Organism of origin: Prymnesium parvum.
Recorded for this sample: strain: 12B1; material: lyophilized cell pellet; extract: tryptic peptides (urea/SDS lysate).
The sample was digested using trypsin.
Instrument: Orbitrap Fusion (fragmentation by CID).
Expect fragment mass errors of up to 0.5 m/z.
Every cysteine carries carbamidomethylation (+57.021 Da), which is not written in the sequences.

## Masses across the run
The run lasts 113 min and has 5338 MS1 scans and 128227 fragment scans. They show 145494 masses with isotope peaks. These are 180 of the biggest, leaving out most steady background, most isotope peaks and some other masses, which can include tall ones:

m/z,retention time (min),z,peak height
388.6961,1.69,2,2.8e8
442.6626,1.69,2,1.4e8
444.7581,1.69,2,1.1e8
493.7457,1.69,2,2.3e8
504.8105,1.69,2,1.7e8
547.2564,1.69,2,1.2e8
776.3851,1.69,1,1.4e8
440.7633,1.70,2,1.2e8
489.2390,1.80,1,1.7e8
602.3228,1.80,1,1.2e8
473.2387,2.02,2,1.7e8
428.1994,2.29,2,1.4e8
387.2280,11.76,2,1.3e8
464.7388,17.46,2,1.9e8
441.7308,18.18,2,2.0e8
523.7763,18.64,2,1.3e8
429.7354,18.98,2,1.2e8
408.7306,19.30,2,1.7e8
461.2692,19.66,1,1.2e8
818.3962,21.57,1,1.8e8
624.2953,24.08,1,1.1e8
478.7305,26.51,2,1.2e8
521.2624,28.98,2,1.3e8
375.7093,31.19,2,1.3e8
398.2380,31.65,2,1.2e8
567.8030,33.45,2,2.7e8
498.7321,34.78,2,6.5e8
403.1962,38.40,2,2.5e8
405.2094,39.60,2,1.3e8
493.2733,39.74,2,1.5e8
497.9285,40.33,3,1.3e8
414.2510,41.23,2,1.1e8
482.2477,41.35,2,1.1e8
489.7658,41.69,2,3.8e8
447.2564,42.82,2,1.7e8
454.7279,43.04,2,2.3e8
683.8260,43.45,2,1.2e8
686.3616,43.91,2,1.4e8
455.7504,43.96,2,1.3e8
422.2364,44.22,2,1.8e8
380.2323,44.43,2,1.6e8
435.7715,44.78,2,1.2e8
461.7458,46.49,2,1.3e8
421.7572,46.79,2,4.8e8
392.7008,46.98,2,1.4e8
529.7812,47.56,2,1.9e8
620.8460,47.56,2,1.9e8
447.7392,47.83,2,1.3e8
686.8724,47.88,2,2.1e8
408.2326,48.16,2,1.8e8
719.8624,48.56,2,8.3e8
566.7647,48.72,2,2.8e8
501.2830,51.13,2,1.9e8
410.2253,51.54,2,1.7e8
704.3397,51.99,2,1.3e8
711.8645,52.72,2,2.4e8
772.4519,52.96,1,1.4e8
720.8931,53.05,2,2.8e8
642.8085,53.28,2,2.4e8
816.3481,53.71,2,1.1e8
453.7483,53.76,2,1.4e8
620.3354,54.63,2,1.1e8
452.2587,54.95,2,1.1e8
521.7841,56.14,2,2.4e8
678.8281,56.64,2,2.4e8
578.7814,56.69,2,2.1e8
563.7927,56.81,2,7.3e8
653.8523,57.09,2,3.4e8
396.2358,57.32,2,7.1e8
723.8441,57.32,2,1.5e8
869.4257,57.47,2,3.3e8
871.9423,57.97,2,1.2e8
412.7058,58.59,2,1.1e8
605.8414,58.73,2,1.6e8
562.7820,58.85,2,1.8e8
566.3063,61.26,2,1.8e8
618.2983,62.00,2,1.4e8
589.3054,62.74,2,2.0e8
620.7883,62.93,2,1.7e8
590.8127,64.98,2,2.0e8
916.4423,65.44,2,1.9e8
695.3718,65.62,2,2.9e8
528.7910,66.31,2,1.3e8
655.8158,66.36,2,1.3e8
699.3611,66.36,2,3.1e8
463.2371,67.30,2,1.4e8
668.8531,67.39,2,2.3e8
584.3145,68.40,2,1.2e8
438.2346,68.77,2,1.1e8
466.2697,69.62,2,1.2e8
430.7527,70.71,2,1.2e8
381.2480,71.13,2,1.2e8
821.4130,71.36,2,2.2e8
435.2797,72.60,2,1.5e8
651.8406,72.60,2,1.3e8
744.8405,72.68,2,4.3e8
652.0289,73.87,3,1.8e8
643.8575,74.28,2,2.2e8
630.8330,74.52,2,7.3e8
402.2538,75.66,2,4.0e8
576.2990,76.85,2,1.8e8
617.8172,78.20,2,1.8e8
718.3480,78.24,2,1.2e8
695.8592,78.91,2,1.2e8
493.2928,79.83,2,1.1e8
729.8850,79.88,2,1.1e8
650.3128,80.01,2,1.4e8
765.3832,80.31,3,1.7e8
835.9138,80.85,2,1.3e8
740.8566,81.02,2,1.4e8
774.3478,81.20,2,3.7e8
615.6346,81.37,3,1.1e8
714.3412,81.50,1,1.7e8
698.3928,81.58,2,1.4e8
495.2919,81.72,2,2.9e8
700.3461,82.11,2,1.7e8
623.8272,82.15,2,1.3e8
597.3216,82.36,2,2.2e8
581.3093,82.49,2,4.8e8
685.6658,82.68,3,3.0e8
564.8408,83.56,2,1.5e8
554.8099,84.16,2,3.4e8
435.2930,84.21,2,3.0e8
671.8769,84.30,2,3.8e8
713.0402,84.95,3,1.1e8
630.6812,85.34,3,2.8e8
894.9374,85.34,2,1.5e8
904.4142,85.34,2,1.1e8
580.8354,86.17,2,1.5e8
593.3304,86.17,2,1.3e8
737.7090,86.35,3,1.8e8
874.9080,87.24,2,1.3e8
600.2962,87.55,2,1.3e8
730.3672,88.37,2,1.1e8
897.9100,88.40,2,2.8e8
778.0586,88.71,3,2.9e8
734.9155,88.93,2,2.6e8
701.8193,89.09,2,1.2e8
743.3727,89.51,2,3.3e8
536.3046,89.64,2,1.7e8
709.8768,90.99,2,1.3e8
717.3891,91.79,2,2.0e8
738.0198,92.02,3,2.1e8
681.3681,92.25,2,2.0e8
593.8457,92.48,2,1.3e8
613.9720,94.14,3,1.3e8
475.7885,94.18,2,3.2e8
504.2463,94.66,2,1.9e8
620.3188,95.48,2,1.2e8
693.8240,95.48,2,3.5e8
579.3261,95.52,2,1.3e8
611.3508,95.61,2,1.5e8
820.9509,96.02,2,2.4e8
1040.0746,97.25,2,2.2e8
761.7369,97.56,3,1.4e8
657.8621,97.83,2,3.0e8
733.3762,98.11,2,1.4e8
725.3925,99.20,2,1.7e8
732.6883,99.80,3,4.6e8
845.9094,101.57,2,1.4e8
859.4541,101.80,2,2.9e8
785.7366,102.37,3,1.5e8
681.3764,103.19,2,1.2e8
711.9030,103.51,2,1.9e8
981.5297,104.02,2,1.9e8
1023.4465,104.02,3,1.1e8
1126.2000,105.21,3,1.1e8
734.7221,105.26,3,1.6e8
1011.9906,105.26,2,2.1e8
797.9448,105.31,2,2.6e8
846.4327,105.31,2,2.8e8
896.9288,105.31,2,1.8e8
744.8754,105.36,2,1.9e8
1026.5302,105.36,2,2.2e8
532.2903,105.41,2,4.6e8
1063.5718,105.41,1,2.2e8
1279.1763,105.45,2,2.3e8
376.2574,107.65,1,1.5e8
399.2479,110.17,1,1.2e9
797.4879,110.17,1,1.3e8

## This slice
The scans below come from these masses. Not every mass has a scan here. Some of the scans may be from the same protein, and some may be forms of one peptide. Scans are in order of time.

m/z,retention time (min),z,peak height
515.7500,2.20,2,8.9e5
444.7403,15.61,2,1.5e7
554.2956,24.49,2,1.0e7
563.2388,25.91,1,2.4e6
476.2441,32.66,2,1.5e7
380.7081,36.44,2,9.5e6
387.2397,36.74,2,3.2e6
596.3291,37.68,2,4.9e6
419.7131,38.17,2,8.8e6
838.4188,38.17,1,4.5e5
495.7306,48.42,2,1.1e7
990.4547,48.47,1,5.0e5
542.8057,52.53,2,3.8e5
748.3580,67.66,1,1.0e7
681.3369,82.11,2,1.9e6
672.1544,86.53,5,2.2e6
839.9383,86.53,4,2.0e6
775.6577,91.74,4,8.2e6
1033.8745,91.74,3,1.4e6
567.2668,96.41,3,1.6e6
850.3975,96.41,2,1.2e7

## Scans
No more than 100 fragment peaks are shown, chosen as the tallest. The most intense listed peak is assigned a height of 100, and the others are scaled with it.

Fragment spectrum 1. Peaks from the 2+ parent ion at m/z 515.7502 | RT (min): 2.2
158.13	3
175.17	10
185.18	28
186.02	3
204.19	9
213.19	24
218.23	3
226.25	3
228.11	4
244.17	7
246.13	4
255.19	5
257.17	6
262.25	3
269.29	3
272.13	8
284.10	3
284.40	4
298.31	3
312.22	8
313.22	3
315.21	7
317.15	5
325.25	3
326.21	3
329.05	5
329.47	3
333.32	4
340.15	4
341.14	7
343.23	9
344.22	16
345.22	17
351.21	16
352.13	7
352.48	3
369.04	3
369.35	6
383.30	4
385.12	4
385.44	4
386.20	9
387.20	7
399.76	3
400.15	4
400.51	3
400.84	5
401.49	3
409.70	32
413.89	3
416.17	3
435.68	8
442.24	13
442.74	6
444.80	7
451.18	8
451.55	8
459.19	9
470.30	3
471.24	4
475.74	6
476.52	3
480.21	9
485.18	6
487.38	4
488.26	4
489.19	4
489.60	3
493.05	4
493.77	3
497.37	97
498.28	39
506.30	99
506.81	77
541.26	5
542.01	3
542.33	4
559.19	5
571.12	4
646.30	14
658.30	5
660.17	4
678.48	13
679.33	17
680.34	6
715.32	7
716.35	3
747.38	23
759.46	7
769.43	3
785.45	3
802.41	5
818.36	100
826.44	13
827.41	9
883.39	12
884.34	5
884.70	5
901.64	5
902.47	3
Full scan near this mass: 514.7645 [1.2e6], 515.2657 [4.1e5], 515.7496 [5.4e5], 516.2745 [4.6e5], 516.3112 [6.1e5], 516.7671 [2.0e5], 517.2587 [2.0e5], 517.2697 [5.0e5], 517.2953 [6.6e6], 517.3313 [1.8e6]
Possible peptides:
* LVATSCHDK, 0.99
Source protein: acetylornithine transaminase (AB1Y20_000970, A0AB34K9J0)
Matched peaks:
185.18  a2+
213.19  b2+
244.17  y2-H2O+
262.25  y2+
409.70  y7++
459.19  y8++
506.30  parent-H2O++
541.26  y4-H2O+
559.19  y4+
646.30  y5+
747.38  y6+
769.43  b7+
818.36  y7+

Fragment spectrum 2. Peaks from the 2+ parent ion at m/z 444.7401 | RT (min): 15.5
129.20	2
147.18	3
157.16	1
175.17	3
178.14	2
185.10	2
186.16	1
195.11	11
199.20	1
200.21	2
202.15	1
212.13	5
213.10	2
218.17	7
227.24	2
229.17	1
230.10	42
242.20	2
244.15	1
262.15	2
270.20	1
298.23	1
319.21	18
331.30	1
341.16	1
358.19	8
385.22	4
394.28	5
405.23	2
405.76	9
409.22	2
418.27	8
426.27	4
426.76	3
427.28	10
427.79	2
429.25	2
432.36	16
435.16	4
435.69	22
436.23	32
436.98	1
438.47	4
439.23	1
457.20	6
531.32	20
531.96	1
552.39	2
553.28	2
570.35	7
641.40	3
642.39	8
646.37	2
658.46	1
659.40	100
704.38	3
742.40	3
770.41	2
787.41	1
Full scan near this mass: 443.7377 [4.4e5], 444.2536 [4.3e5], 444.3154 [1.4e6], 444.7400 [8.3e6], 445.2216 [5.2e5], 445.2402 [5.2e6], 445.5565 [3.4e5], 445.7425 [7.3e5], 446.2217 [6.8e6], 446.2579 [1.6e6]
Possible peptides:
* TQQVLGDK, 0.99
Source protein: 40S ribosomal protein S3 (AB1Y20_010291, A0AB34K8H5)
Matched peaks:
129.20  y1-H2O+
147.18  y1+
212.13  b2-H2O+
230.10  b2+
262.15  y2+
319.21  y3+
358.19  b3+
394.28  y7++
432.36  y4+
436.23  parent-H2O++
457.20  b4+
531.32  y5+
552.39  b5-H2O+
570.35  b5+
641.40  y6-H2O+
642.39  y6-NH3+
659.40  y6+
742.40  b7+
770.41  y7-NH3+

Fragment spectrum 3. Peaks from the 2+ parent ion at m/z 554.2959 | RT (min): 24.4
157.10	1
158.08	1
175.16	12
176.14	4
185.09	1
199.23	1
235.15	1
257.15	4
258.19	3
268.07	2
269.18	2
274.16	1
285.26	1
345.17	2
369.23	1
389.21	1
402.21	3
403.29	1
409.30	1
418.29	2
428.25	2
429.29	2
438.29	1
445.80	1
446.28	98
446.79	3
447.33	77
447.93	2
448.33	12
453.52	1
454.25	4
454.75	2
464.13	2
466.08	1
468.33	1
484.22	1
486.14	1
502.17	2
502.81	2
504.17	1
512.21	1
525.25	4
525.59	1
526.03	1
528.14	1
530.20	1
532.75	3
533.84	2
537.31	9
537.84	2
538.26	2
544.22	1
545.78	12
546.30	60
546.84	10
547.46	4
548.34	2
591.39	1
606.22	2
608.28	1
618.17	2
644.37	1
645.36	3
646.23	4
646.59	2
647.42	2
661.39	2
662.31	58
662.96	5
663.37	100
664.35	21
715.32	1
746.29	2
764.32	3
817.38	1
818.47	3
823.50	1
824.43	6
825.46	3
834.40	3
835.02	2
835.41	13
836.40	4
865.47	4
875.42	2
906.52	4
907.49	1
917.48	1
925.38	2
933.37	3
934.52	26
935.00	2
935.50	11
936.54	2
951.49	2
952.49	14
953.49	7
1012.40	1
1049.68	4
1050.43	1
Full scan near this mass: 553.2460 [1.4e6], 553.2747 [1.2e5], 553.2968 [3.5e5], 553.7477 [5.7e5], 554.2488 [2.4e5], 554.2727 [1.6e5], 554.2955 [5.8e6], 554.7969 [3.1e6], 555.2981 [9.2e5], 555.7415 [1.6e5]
Possible peptides:
* RQYVDTAVR, 0.99
Source protein: 40S ribosomal protein S3 (AB1Y20_010291, A0AB34K8H5)
Matched peaks:
175.16  y1+
446.28  y4+
645.36  b5-NH3+
662.31  b5+
834.40  b7+
934.52  y8-NH3+
951.49  y8+

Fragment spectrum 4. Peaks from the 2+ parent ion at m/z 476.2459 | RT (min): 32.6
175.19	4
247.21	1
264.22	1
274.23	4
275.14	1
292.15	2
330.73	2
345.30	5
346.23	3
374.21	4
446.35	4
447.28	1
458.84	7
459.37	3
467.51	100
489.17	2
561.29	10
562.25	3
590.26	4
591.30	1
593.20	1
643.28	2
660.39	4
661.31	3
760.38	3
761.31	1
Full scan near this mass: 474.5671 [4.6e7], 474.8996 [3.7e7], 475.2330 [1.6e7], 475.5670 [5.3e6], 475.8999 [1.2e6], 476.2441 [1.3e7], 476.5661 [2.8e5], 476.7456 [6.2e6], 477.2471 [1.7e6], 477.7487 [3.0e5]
Possible peptides:
* QYVDTAVR, 0.99
Source protein: 40S ribosomal protein S3 (AB1Y20_010291, A0AB34K8H5)
Matched peaks:
175.19  y1+
264.22  a2+
292.15  b2+
330.73  y6++
345.30  y3+
374.21  b3-NH3+
446.35  y4+
447.28  y4+ isotope
467.51  parent-H2O++
561.29  y5+
562.25  y5+ isotope
590.26  b5-NH3+
591.30  b5-NH3+ isotope
760.38  b7-NH3+
761.31  b7-NH3+ isotope

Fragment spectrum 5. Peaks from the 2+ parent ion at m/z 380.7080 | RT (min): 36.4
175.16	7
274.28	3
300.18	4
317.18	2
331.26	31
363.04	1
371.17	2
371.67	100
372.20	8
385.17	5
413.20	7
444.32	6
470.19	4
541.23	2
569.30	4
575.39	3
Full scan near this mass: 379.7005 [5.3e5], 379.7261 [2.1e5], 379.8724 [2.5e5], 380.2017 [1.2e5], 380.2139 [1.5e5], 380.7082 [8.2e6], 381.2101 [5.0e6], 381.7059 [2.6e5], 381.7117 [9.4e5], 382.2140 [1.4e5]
Possible peptides:
* QGMLGVR, 0.99
Source protein: 40S ribosomal protein S3 (AB1Y20_010291, A0AB34K8H5)
Matched peaks:
175.16  y1+
274.28  y2+
300.18  b3-NH3+
317.18  b3+
331.26  y3+
371.67  parent-H2O++
413.20  b4-NH3+
444.32  y4+
470.19  b5-NH3+
569.30  b6-NH3+
575.39  y5+

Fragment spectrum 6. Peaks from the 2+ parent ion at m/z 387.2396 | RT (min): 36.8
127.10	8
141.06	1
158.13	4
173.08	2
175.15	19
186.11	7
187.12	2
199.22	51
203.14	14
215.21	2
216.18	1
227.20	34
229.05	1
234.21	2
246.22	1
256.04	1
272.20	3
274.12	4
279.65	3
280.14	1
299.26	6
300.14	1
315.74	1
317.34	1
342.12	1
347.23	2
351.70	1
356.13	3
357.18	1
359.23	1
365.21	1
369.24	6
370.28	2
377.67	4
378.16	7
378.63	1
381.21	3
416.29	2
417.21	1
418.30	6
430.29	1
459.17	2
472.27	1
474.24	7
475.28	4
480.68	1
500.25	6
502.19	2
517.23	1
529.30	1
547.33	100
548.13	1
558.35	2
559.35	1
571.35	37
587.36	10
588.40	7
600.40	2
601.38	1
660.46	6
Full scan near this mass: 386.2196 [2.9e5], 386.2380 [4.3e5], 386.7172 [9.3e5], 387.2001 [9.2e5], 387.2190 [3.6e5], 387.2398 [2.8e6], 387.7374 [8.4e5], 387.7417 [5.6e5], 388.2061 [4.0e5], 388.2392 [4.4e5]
Possible peptides:
* LIEAISK, 0.65
* LLEALSK, 0.30
Source protein: acetylornithine transaminase (AB1Y20_000970, A0AB34K9J0)
Matched peaks, taking the likeliest candidate:
199.22  a2+
227.20  b2+
356.13  b3+
418.30  y4+
547.33  y5+
548.13  y5+ isotope
660.46  y6+

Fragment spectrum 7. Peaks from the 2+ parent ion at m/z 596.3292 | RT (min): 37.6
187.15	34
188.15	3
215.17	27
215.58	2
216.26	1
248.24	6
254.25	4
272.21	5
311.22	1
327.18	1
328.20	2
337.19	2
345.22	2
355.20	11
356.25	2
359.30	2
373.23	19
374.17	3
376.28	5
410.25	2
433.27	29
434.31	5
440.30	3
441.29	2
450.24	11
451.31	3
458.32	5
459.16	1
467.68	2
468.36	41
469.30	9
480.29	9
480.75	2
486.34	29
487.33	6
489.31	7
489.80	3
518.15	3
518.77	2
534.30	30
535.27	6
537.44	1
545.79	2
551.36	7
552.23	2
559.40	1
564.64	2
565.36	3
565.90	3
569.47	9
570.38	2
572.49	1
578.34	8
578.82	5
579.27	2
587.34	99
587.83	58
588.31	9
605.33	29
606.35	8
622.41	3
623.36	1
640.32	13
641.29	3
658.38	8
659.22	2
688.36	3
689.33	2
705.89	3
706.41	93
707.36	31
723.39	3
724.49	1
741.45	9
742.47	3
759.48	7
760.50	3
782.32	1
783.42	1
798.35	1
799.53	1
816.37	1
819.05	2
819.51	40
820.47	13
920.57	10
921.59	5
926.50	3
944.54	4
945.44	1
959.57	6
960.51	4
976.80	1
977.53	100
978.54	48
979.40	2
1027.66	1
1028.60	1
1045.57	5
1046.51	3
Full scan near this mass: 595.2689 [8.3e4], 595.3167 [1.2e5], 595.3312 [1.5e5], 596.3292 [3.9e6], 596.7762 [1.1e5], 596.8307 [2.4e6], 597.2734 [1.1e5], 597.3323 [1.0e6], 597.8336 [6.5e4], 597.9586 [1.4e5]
Possible peptides:
* TLGTITATGQTK, 0.99
Source protein: acetylornithine transaminase (AB1Y20_000970, A0AB34K9J0)
Matched peaks:
187.15  a2+
215.17  b2+
248.24  y2+
254.25  b3-H2O+
272.21  b3+
345.22  a4+
355.20  b4-H2O+
356.25  b4-H2O+ isotope
373.23  b4+
374.17  b4+ isotope
376.28  y3+
410.25  y8++
433.27  y4+
434.31  y4+ isotope
458.32  a5+
468.36  b5-H2O+
469.30  b5-H2O+ isotope
480.29  y10-H2O++
486.34  b5+
487.33  b5+ isotope
489.31  y10++
534.30  y5+
535.27  y5+ isotope
569.47  b6-H2O+
570.38  b6-H2O+ isotope
605.33  y6+
606.35  y6+ isotope
640.32  b7-H2O+
641.29  b7-H2O+ isotope
658.38  b7+
659.22  b7+ isotope
688.36  y7-H2O+
706.41  y7+
707.36  y7+ isotope
741.45  b8-H2O+
742.47  b8-H2O+ isotope
759.48  b8+
760.50  b8+ isotope
819.51  y8+
820.47  y8+ isotope
920.57  y9+
921.59  y9+ isotope
926.50  b10-H2O+
944.54  b10+
945.44  b10+ isotope
959.57  y10-H2O+
977.53  y10+
978.54  y10+ isotope
1045.57  b11+
1046.51  b11+ isotope

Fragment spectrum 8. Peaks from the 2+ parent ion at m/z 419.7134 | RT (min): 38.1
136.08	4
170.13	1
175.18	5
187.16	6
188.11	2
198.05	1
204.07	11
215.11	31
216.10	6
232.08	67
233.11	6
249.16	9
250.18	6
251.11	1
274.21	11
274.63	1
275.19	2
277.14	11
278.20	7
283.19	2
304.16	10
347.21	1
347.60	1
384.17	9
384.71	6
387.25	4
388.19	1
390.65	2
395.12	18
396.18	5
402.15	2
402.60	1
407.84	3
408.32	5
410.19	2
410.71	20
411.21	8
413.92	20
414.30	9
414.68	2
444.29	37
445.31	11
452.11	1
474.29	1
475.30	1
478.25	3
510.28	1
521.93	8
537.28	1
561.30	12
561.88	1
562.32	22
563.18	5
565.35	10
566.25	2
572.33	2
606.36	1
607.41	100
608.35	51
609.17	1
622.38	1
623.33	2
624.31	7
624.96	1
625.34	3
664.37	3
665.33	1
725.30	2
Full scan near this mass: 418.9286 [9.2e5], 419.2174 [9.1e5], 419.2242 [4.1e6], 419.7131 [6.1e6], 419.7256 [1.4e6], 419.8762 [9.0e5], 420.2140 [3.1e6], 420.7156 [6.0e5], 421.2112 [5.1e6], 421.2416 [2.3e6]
Possible peptides:
* ACYGIVR, 0.99
Source protein: 40S ribosomal protein S3 (AB1Y20_010291, A0AB34K8H5)
Matched peaks:
136.08  imm(Y)
175.18  y1+
204.07  a2+
232.08  b2+
274.21  y2+
304.16  y5++
384.17  y6++
387.25  y3+
395.12  b3+
396.18  b3+ isotope
410.71  parent-H2O++
444.29  y4+
445.31  y4+ isotope
565.35  b5+
566.25  b5+ isotope
607.41  y5+
608.35  y5+ isotope
664.37  b6+
665.33  b6+ isotope

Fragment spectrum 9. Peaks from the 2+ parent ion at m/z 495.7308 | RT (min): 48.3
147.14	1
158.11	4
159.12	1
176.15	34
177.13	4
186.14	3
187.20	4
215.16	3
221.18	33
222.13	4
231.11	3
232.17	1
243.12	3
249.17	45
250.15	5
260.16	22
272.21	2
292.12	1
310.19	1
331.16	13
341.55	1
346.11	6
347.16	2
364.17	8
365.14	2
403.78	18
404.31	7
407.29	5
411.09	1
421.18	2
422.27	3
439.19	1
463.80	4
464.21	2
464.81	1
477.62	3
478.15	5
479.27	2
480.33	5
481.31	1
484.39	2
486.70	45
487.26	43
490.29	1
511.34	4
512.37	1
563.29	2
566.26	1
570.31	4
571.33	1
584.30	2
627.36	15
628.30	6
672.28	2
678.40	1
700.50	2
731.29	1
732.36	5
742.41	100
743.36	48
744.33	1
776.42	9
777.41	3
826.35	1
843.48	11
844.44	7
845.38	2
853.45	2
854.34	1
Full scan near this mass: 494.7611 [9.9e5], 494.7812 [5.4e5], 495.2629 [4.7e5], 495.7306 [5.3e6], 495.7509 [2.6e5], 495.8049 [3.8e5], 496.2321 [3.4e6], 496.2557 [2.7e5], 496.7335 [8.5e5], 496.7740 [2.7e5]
Possible peptides:
* FTDGYM[Oxidation]IK, 0.99
Source protein: 40S ribosomal protein S3 (AB1Y20_010291, A0AB34K8H5)
Matched peaks:
221.18  a2+
231.11  b2-H2O+
243.12  y2-NH3+
249.17  b2+
260.16  y2+
346.11  b3-H2O+
364.17  b3+
365.14  b3+ isotope
407.29  y3+
421.18  b4+
422.27  y7++
486.70  parent-H2O++
570.31  y4+
571.33  y4+ isotope
627.36  y5+
628.30  y5+ isotope
742.41  y6+
743.36  y6+ isotope
843.48  y7+
844.44  b7+
845.38  b7+ isotope

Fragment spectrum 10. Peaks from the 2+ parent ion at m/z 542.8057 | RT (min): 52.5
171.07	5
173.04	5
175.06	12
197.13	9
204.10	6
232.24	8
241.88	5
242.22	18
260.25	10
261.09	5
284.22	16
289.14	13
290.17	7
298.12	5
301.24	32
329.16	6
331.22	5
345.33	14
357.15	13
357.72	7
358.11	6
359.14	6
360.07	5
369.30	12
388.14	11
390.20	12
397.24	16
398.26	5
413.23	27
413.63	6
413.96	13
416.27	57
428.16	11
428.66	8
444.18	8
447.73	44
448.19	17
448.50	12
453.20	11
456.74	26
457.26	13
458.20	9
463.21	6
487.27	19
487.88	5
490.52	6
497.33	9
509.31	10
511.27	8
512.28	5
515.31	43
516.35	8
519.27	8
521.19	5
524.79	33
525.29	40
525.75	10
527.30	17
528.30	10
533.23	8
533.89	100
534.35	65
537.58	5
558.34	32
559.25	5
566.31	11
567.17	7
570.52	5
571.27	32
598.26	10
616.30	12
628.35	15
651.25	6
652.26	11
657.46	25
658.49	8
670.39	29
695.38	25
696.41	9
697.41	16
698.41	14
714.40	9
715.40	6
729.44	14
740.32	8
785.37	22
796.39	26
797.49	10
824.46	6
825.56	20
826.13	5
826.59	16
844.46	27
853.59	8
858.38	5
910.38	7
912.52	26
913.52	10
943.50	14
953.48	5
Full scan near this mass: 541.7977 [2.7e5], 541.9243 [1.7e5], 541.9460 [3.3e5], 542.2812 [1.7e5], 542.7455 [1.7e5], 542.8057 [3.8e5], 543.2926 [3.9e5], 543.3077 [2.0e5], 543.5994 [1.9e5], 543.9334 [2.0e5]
Possible peptides:
* ATSPAVAAALGR, 0.99
Source protein: Uncharacterized protein (AB1Y20_012017, A0AB34IPR1)
Matched peaks:
173.04  b2+
175.06  y1+
232.24  y2+
242.22  b3-H2O+
260.25  b3+
329.16  a4+
345.33  y3+
357.15  b4+
413.23  y9++
416.27  y4+
428.16  b5+
456.74  y10++
487.27  y5+
509.31  b6-H2O+
527.30  b6+
533.89  parent-H2O++
558.34  y6+
559.25  y6+ isotope
598.26  b7+
657.46  y7+
658.49  y7+ isotope
740.32  b9+
825.56  y9+
853.59  b10+
910.38  b11+
912.52  y10+
913.52  y10+ isotope

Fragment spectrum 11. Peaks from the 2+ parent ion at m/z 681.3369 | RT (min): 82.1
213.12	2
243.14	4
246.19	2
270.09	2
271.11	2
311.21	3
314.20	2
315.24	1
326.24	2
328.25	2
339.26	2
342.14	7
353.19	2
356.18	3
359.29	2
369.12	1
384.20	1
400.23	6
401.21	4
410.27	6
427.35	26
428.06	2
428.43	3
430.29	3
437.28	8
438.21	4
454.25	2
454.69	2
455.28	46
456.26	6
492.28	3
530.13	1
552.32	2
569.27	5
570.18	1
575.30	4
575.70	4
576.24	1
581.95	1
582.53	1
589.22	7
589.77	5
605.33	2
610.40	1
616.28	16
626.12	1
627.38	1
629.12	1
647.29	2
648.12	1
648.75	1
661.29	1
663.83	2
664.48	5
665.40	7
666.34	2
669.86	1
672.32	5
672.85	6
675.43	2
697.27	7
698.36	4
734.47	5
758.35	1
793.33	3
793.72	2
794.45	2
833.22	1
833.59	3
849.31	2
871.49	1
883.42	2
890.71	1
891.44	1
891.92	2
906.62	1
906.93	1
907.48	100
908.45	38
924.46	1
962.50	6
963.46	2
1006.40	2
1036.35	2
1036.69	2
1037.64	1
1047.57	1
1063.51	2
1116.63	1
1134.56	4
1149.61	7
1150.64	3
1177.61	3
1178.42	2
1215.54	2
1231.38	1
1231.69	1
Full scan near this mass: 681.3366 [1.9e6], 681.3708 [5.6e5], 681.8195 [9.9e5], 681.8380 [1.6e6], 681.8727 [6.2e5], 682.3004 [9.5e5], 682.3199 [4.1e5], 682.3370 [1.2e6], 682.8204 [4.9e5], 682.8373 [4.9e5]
Possible peptides:
* ALGGGVPIGAMMCK, 0.99
Source protein: acetylornithine transaminase (AB1Y20_000970, A0AB34K9J0)
Matched peaks:
271.11  a4+
356.18  b5+
427.35  a6+
437.28  b6-H2O+
454.25  y8++
455.28  b6+
456.26  b6+ isotope
569.27  y4+
570.18  y4+ isotope
665.40  b8+
666.34  b8+ isotope
672.32  parent-H2O++
697.27  y6+
698.36  y6+ isotope
793.33  y7-NH3+
907.48  y8+
908.45  y8+ isotope
1177.61  y12+
1178.42  y12+ isotope
1215.54  b13+

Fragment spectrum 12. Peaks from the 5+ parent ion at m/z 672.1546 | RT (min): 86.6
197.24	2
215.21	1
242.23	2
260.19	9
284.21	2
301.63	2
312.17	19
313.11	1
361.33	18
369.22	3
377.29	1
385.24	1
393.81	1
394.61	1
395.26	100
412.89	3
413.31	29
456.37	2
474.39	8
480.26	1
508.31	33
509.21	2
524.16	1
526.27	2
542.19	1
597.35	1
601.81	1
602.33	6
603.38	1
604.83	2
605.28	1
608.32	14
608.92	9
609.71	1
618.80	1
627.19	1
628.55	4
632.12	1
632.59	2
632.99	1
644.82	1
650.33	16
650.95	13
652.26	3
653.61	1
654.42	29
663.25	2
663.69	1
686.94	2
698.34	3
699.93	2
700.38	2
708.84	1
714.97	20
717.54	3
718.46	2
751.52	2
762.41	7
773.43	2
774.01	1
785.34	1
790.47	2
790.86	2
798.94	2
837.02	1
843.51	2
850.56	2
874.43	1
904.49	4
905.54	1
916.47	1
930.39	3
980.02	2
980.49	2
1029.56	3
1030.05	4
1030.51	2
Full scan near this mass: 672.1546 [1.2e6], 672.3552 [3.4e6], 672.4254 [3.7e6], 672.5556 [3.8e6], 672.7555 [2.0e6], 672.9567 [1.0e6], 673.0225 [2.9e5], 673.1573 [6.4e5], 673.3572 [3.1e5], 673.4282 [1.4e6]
Possible peptides:
* TPLPDQVVIHDPKEELFVPPTTSVDPTKEK, 0.99
Source protein: 40S ribosomal protein S3 (AB1Y20_010291, A0AB34K8H5)
Matched peaks:
284.21  a3+
301.63  y5++
312.17  b3+
602.33  y5+
603.38  y5+ isotope
608.32  b11++
650.33  y12++
652.26  b6+
714.97  y19+++
717.54  y6+
718.46  y6+ isotope
798.94  y21+++
980.02  b17++
1029.56  b18++

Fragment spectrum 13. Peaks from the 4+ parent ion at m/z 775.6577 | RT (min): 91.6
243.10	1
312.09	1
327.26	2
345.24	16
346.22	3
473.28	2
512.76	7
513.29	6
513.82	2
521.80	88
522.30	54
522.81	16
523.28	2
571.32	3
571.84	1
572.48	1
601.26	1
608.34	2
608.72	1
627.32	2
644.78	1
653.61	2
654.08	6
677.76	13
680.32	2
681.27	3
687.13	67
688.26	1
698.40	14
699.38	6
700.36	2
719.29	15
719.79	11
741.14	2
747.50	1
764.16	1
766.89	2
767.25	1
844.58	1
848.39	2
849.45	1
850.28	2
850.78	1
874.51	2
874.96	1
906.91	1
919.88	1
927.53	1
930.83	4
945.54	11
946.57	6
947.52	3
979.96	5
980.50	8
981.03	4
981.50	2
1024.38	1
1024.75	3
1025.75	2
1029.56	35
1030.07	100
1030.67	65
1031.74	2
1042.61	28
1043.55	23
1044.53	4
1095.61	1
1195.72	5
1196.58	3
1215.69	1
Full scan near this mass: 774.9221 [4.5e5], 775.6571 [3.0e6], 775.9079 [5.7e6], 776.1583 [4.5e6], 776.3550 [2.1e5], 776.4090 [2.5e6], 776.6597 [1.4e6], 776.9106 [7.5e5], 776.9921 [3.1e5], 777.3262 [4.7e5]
Against scan 12, the neutral mass is about 257.13 Da lighter. Shared peaks include that scan's b17++ and b18++. Shifted by that mass, divided by the ion's charge: that scan's y5+ to 345.24 (y3+ here), y12++ to 521.80 (y10++ here).
Possible peptides:
* TPLPDQVVIHDPKEELFVPPTTSVDPTK, 0.90
Source protein: 40S ribosomal protein S3 (AB1Y20_010291, A0AB34K8H5)
Matched peaks:
345.24  y3+
521.80  y10++
571.32  y11++
687.13  b18+++
719.29  b19+++
945.54  y9+
980.50  b17++
1029.56  b18++
1042.61  y10+
1043.55  y10+ isotope

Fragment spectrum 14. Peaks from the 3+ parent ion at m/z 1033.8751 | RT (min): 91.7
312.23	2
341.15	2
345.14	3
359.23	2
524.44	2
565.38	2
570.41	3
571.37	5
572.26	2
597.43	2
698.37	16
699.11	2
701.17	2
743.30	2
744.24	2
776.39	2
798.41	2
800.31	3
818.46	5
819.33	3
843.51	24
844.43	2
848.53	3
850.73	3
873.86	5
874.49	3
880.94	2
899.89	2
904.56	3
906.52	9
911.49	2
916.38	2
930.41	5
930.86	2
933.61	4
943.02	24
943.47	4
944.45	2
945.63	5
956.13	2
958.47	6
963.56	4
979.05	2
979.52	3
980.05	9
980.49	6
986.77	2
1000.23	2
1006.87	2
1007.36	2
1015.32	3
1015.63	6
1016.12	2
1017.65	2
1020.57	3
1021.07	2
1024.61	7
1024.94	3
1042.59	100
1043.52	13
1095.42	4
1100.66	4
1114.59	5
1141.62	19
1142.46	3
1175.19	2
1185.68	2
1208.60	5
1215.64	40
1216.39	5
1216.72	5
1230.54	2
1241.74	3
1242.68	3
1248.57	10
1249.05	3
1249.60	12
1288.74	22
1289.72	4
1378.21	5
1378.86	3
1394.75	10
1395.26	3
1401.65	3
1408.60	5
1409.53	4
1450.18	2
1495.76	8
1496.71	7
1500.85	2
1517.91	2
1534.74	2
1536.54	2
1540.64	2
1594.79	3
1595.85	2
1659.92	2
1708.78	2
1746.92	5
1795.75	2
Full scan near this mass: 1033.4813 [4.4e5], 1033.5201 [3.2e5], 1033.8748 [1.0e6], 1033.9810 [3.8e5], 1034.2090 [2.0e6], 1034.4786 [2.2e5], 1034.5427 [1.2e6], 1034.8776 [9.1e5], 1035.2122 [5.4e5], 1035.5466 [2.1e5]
Same neutral mass as scan 13, at another charge and at about the same time. The peaks in common include that scan's b17++, y10+ and y11++.
Possible peptides:
* TPLPDQVVIHDPKEELFVPPTTSVDPTK, 0.99
Source protein: 40S ribosomal protein S3 (AB1Y20_010291, A0AB34K8H5)
Matched peaks:
312.23  b3+
524.44  b5+
571.37  y11++
848.53  y8+
906.52  b16++
943.02  y17++
963.56  b9+
980.05  b17++
1024.61  y10-H2O+
1042.59  y10+
1043.52  y10+ isotope
1100.66  b10+
1141.62  y11+
1142.46  y11+ isotope
1175.19  y21++
1215.64  b11+
1288.74  y12+
1289.72  y12+ isotope
1378.21  b25++
1394.75  y25++
1659.92  y15+

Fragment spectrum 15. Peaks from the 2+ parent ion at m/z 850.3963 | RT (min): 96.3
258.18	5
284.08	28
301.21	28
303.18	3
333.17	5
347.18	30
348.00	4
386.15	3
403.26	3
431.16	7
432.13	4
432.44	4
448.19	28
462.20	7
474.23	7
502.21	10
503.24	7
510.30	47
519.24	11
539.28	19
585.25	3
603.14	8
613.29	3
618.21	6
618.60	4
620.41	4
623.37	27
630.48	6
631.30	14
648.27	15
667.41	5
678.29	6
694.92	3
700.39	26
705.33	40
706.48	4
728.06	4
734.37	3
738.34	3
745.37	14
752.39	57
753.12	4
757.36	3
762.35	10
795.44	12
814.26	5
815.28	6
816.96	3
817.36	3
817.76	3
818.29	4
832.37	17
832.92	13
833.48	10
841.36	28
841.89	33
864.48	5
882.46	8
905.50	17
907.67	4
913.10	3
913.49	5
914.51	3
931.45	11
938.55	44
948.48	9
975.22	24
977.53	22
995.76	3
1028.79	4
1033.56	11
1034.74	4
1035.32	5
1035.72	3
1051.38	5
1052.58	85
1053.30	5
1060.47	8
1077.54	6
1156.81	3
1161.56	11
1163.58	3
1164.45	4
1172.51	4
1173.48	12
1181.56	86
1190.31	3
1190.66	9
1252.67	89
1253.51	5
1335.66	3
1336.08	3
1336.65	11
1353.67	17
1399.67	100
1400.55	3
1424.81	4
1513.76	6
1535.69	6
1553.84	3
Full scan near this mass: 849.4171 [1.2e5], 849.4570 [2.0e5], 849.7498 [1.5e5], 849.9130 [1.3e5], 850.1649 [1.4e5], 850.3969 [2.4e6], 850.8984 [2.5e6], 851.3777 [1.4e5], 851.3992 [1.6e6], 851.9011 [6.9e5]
Possible peptides:
* WNFAENSVELYAEK, 0.99
Source protein: 40S ribosomal protein S3 (AB1Y20_010291, A0AB34K8H5)
Matched peaks:
258.18  y2-H2O+
284.08  b2-NH3+
301.21  b2+
347.18  y3+
431.16  b3-NH3+
448.19  b3+
502.21  b4-NH3+
510.30  y4+
519.24  b4+
620.41  a5+
623.37  y5+
631.30  b5-NH3+
648.27  b5+
700.39  y12++
745.37  b6-NH3+
752.39  y6+
757.36  y13++
762.35  b6+
832.37  b7-NH3+
841.89  parent-H2O++
931.45  b8-NH3+
938.55  y8+
948.48  b8+
1052.58  y9+
1060.47  b9-NH3+
1077.54  b9+
1163.58  y10-H2O+
1172.51  b10-H2O+
1173.48  b10-NH3+
1181.56  y10+
1190.66  b10+
1252.67  y11+
1253.51  y11+ isotope
1335.66  b11-H2O+
1336.65  b11-NH3+
1353.67  b11+
1399.67  y12+
1400.55  y12+ isotope
1424.81  b12+
1513.76  y13+
1535.69  b13-H2O+
1553.84  b13+

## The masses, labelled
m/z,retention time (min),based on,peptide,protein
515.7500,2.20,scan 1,LVATSCHDK,acetylornithine transaminase (A0AB34K9J0)
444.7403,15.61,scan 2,TQQVLGDK,40S ribosomal protein S3 (A0AB34K8H5)
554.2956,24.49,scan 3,RQYVDTAVR,40S ribosomal protein S3 (A0AB34K8H5)
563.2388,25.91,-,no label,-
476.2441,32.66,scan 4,QYVDTAVR,40S ribosomal protein S3 (A0AB34K8H5)
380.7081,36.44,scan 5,QGMLGVR,40S ribosomal protein S3 (A0AB34K8H5)
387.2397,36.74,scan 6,LIEAISK (I or L uncertain),acetylornithine transaminase (A0AB34K9J0)
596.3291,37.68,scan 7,TLGTITATGQTK,acetylornithine transaminase (A0AB34K9J0)
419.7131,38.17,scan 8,ACYGIVR,40S ribosomal protein S3 (A0AB34K8H5)
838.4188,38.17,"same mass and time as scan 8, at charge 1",ACYGIVR,40S ribosomal protein S3 (A0AB34K8H5)
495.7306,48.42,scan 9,FTDGYM[Oxidation]IK,40S ribosomal protein S3 (A0AB34K8H5)
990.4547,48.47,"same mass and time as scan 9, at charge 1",FTDGYM[Oxidation]IK,40S ribosomal protein S3 (A0AB34K8H5)
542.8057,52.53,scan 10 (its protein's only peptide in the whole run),ATSPAVAAALGR,Uncharacterized protein (A0AB34IPR1) (rests on one peptide)
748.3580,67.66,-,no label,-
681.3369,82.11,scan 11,ALGGGVPIGAMMCK,acetylornithine transaminase (A0AB34K9J0)
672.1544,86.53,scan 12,TPLPDQVVIHDPKEELFVPPTTSVDPTKEK,40S ribosomal protein S3 (A0AB34K8H5)
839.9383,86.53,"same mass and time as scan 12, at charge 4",TPLPDQVVIHDPKEELFVPPTTSVDPTKEK,40S ribosomal protein S3 (A0AB34K8H5)
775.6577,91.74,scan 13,TPLPDQVVIHDPKEELFVPPTTSVDPTK,40S ribosomal protein S3 (A0AB34K8H5)
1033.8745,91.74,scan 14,TPLPDQVVIHDPKEELFVPPTTSVDPTK,40S ribosomal protein S3 (A0AB34K8H5)
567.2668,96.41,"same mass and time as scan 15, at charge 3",WNFAENSVELYAEK,40S ribosomal protein S3 (A0AB34K8H5)
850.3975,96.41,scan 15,WNFAENSVELYAEK,40S ribosomal protein S3 (A0AB34K8H5)

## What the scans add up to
- Scans 1, 6, 7 and 11: 4 peptides of acetylornithine transaminase (AB1Y20_000970, A0AB34K9J0). These scans cover residues 95-101, 125-133, 177-188 and 303-316 of its 453 residues.
- Scans 2, 3, 4, 5, 8, 9, 12, 13, 14 and 15: 9 peptides of 40S ribosomal protein S3 (AB1Y20_010291, A0AB34K8H5). These scans cover residues 55-62, 77-90, 118-124, 152-159, 165-173, 179-185 and 202-231 of its 232 residues.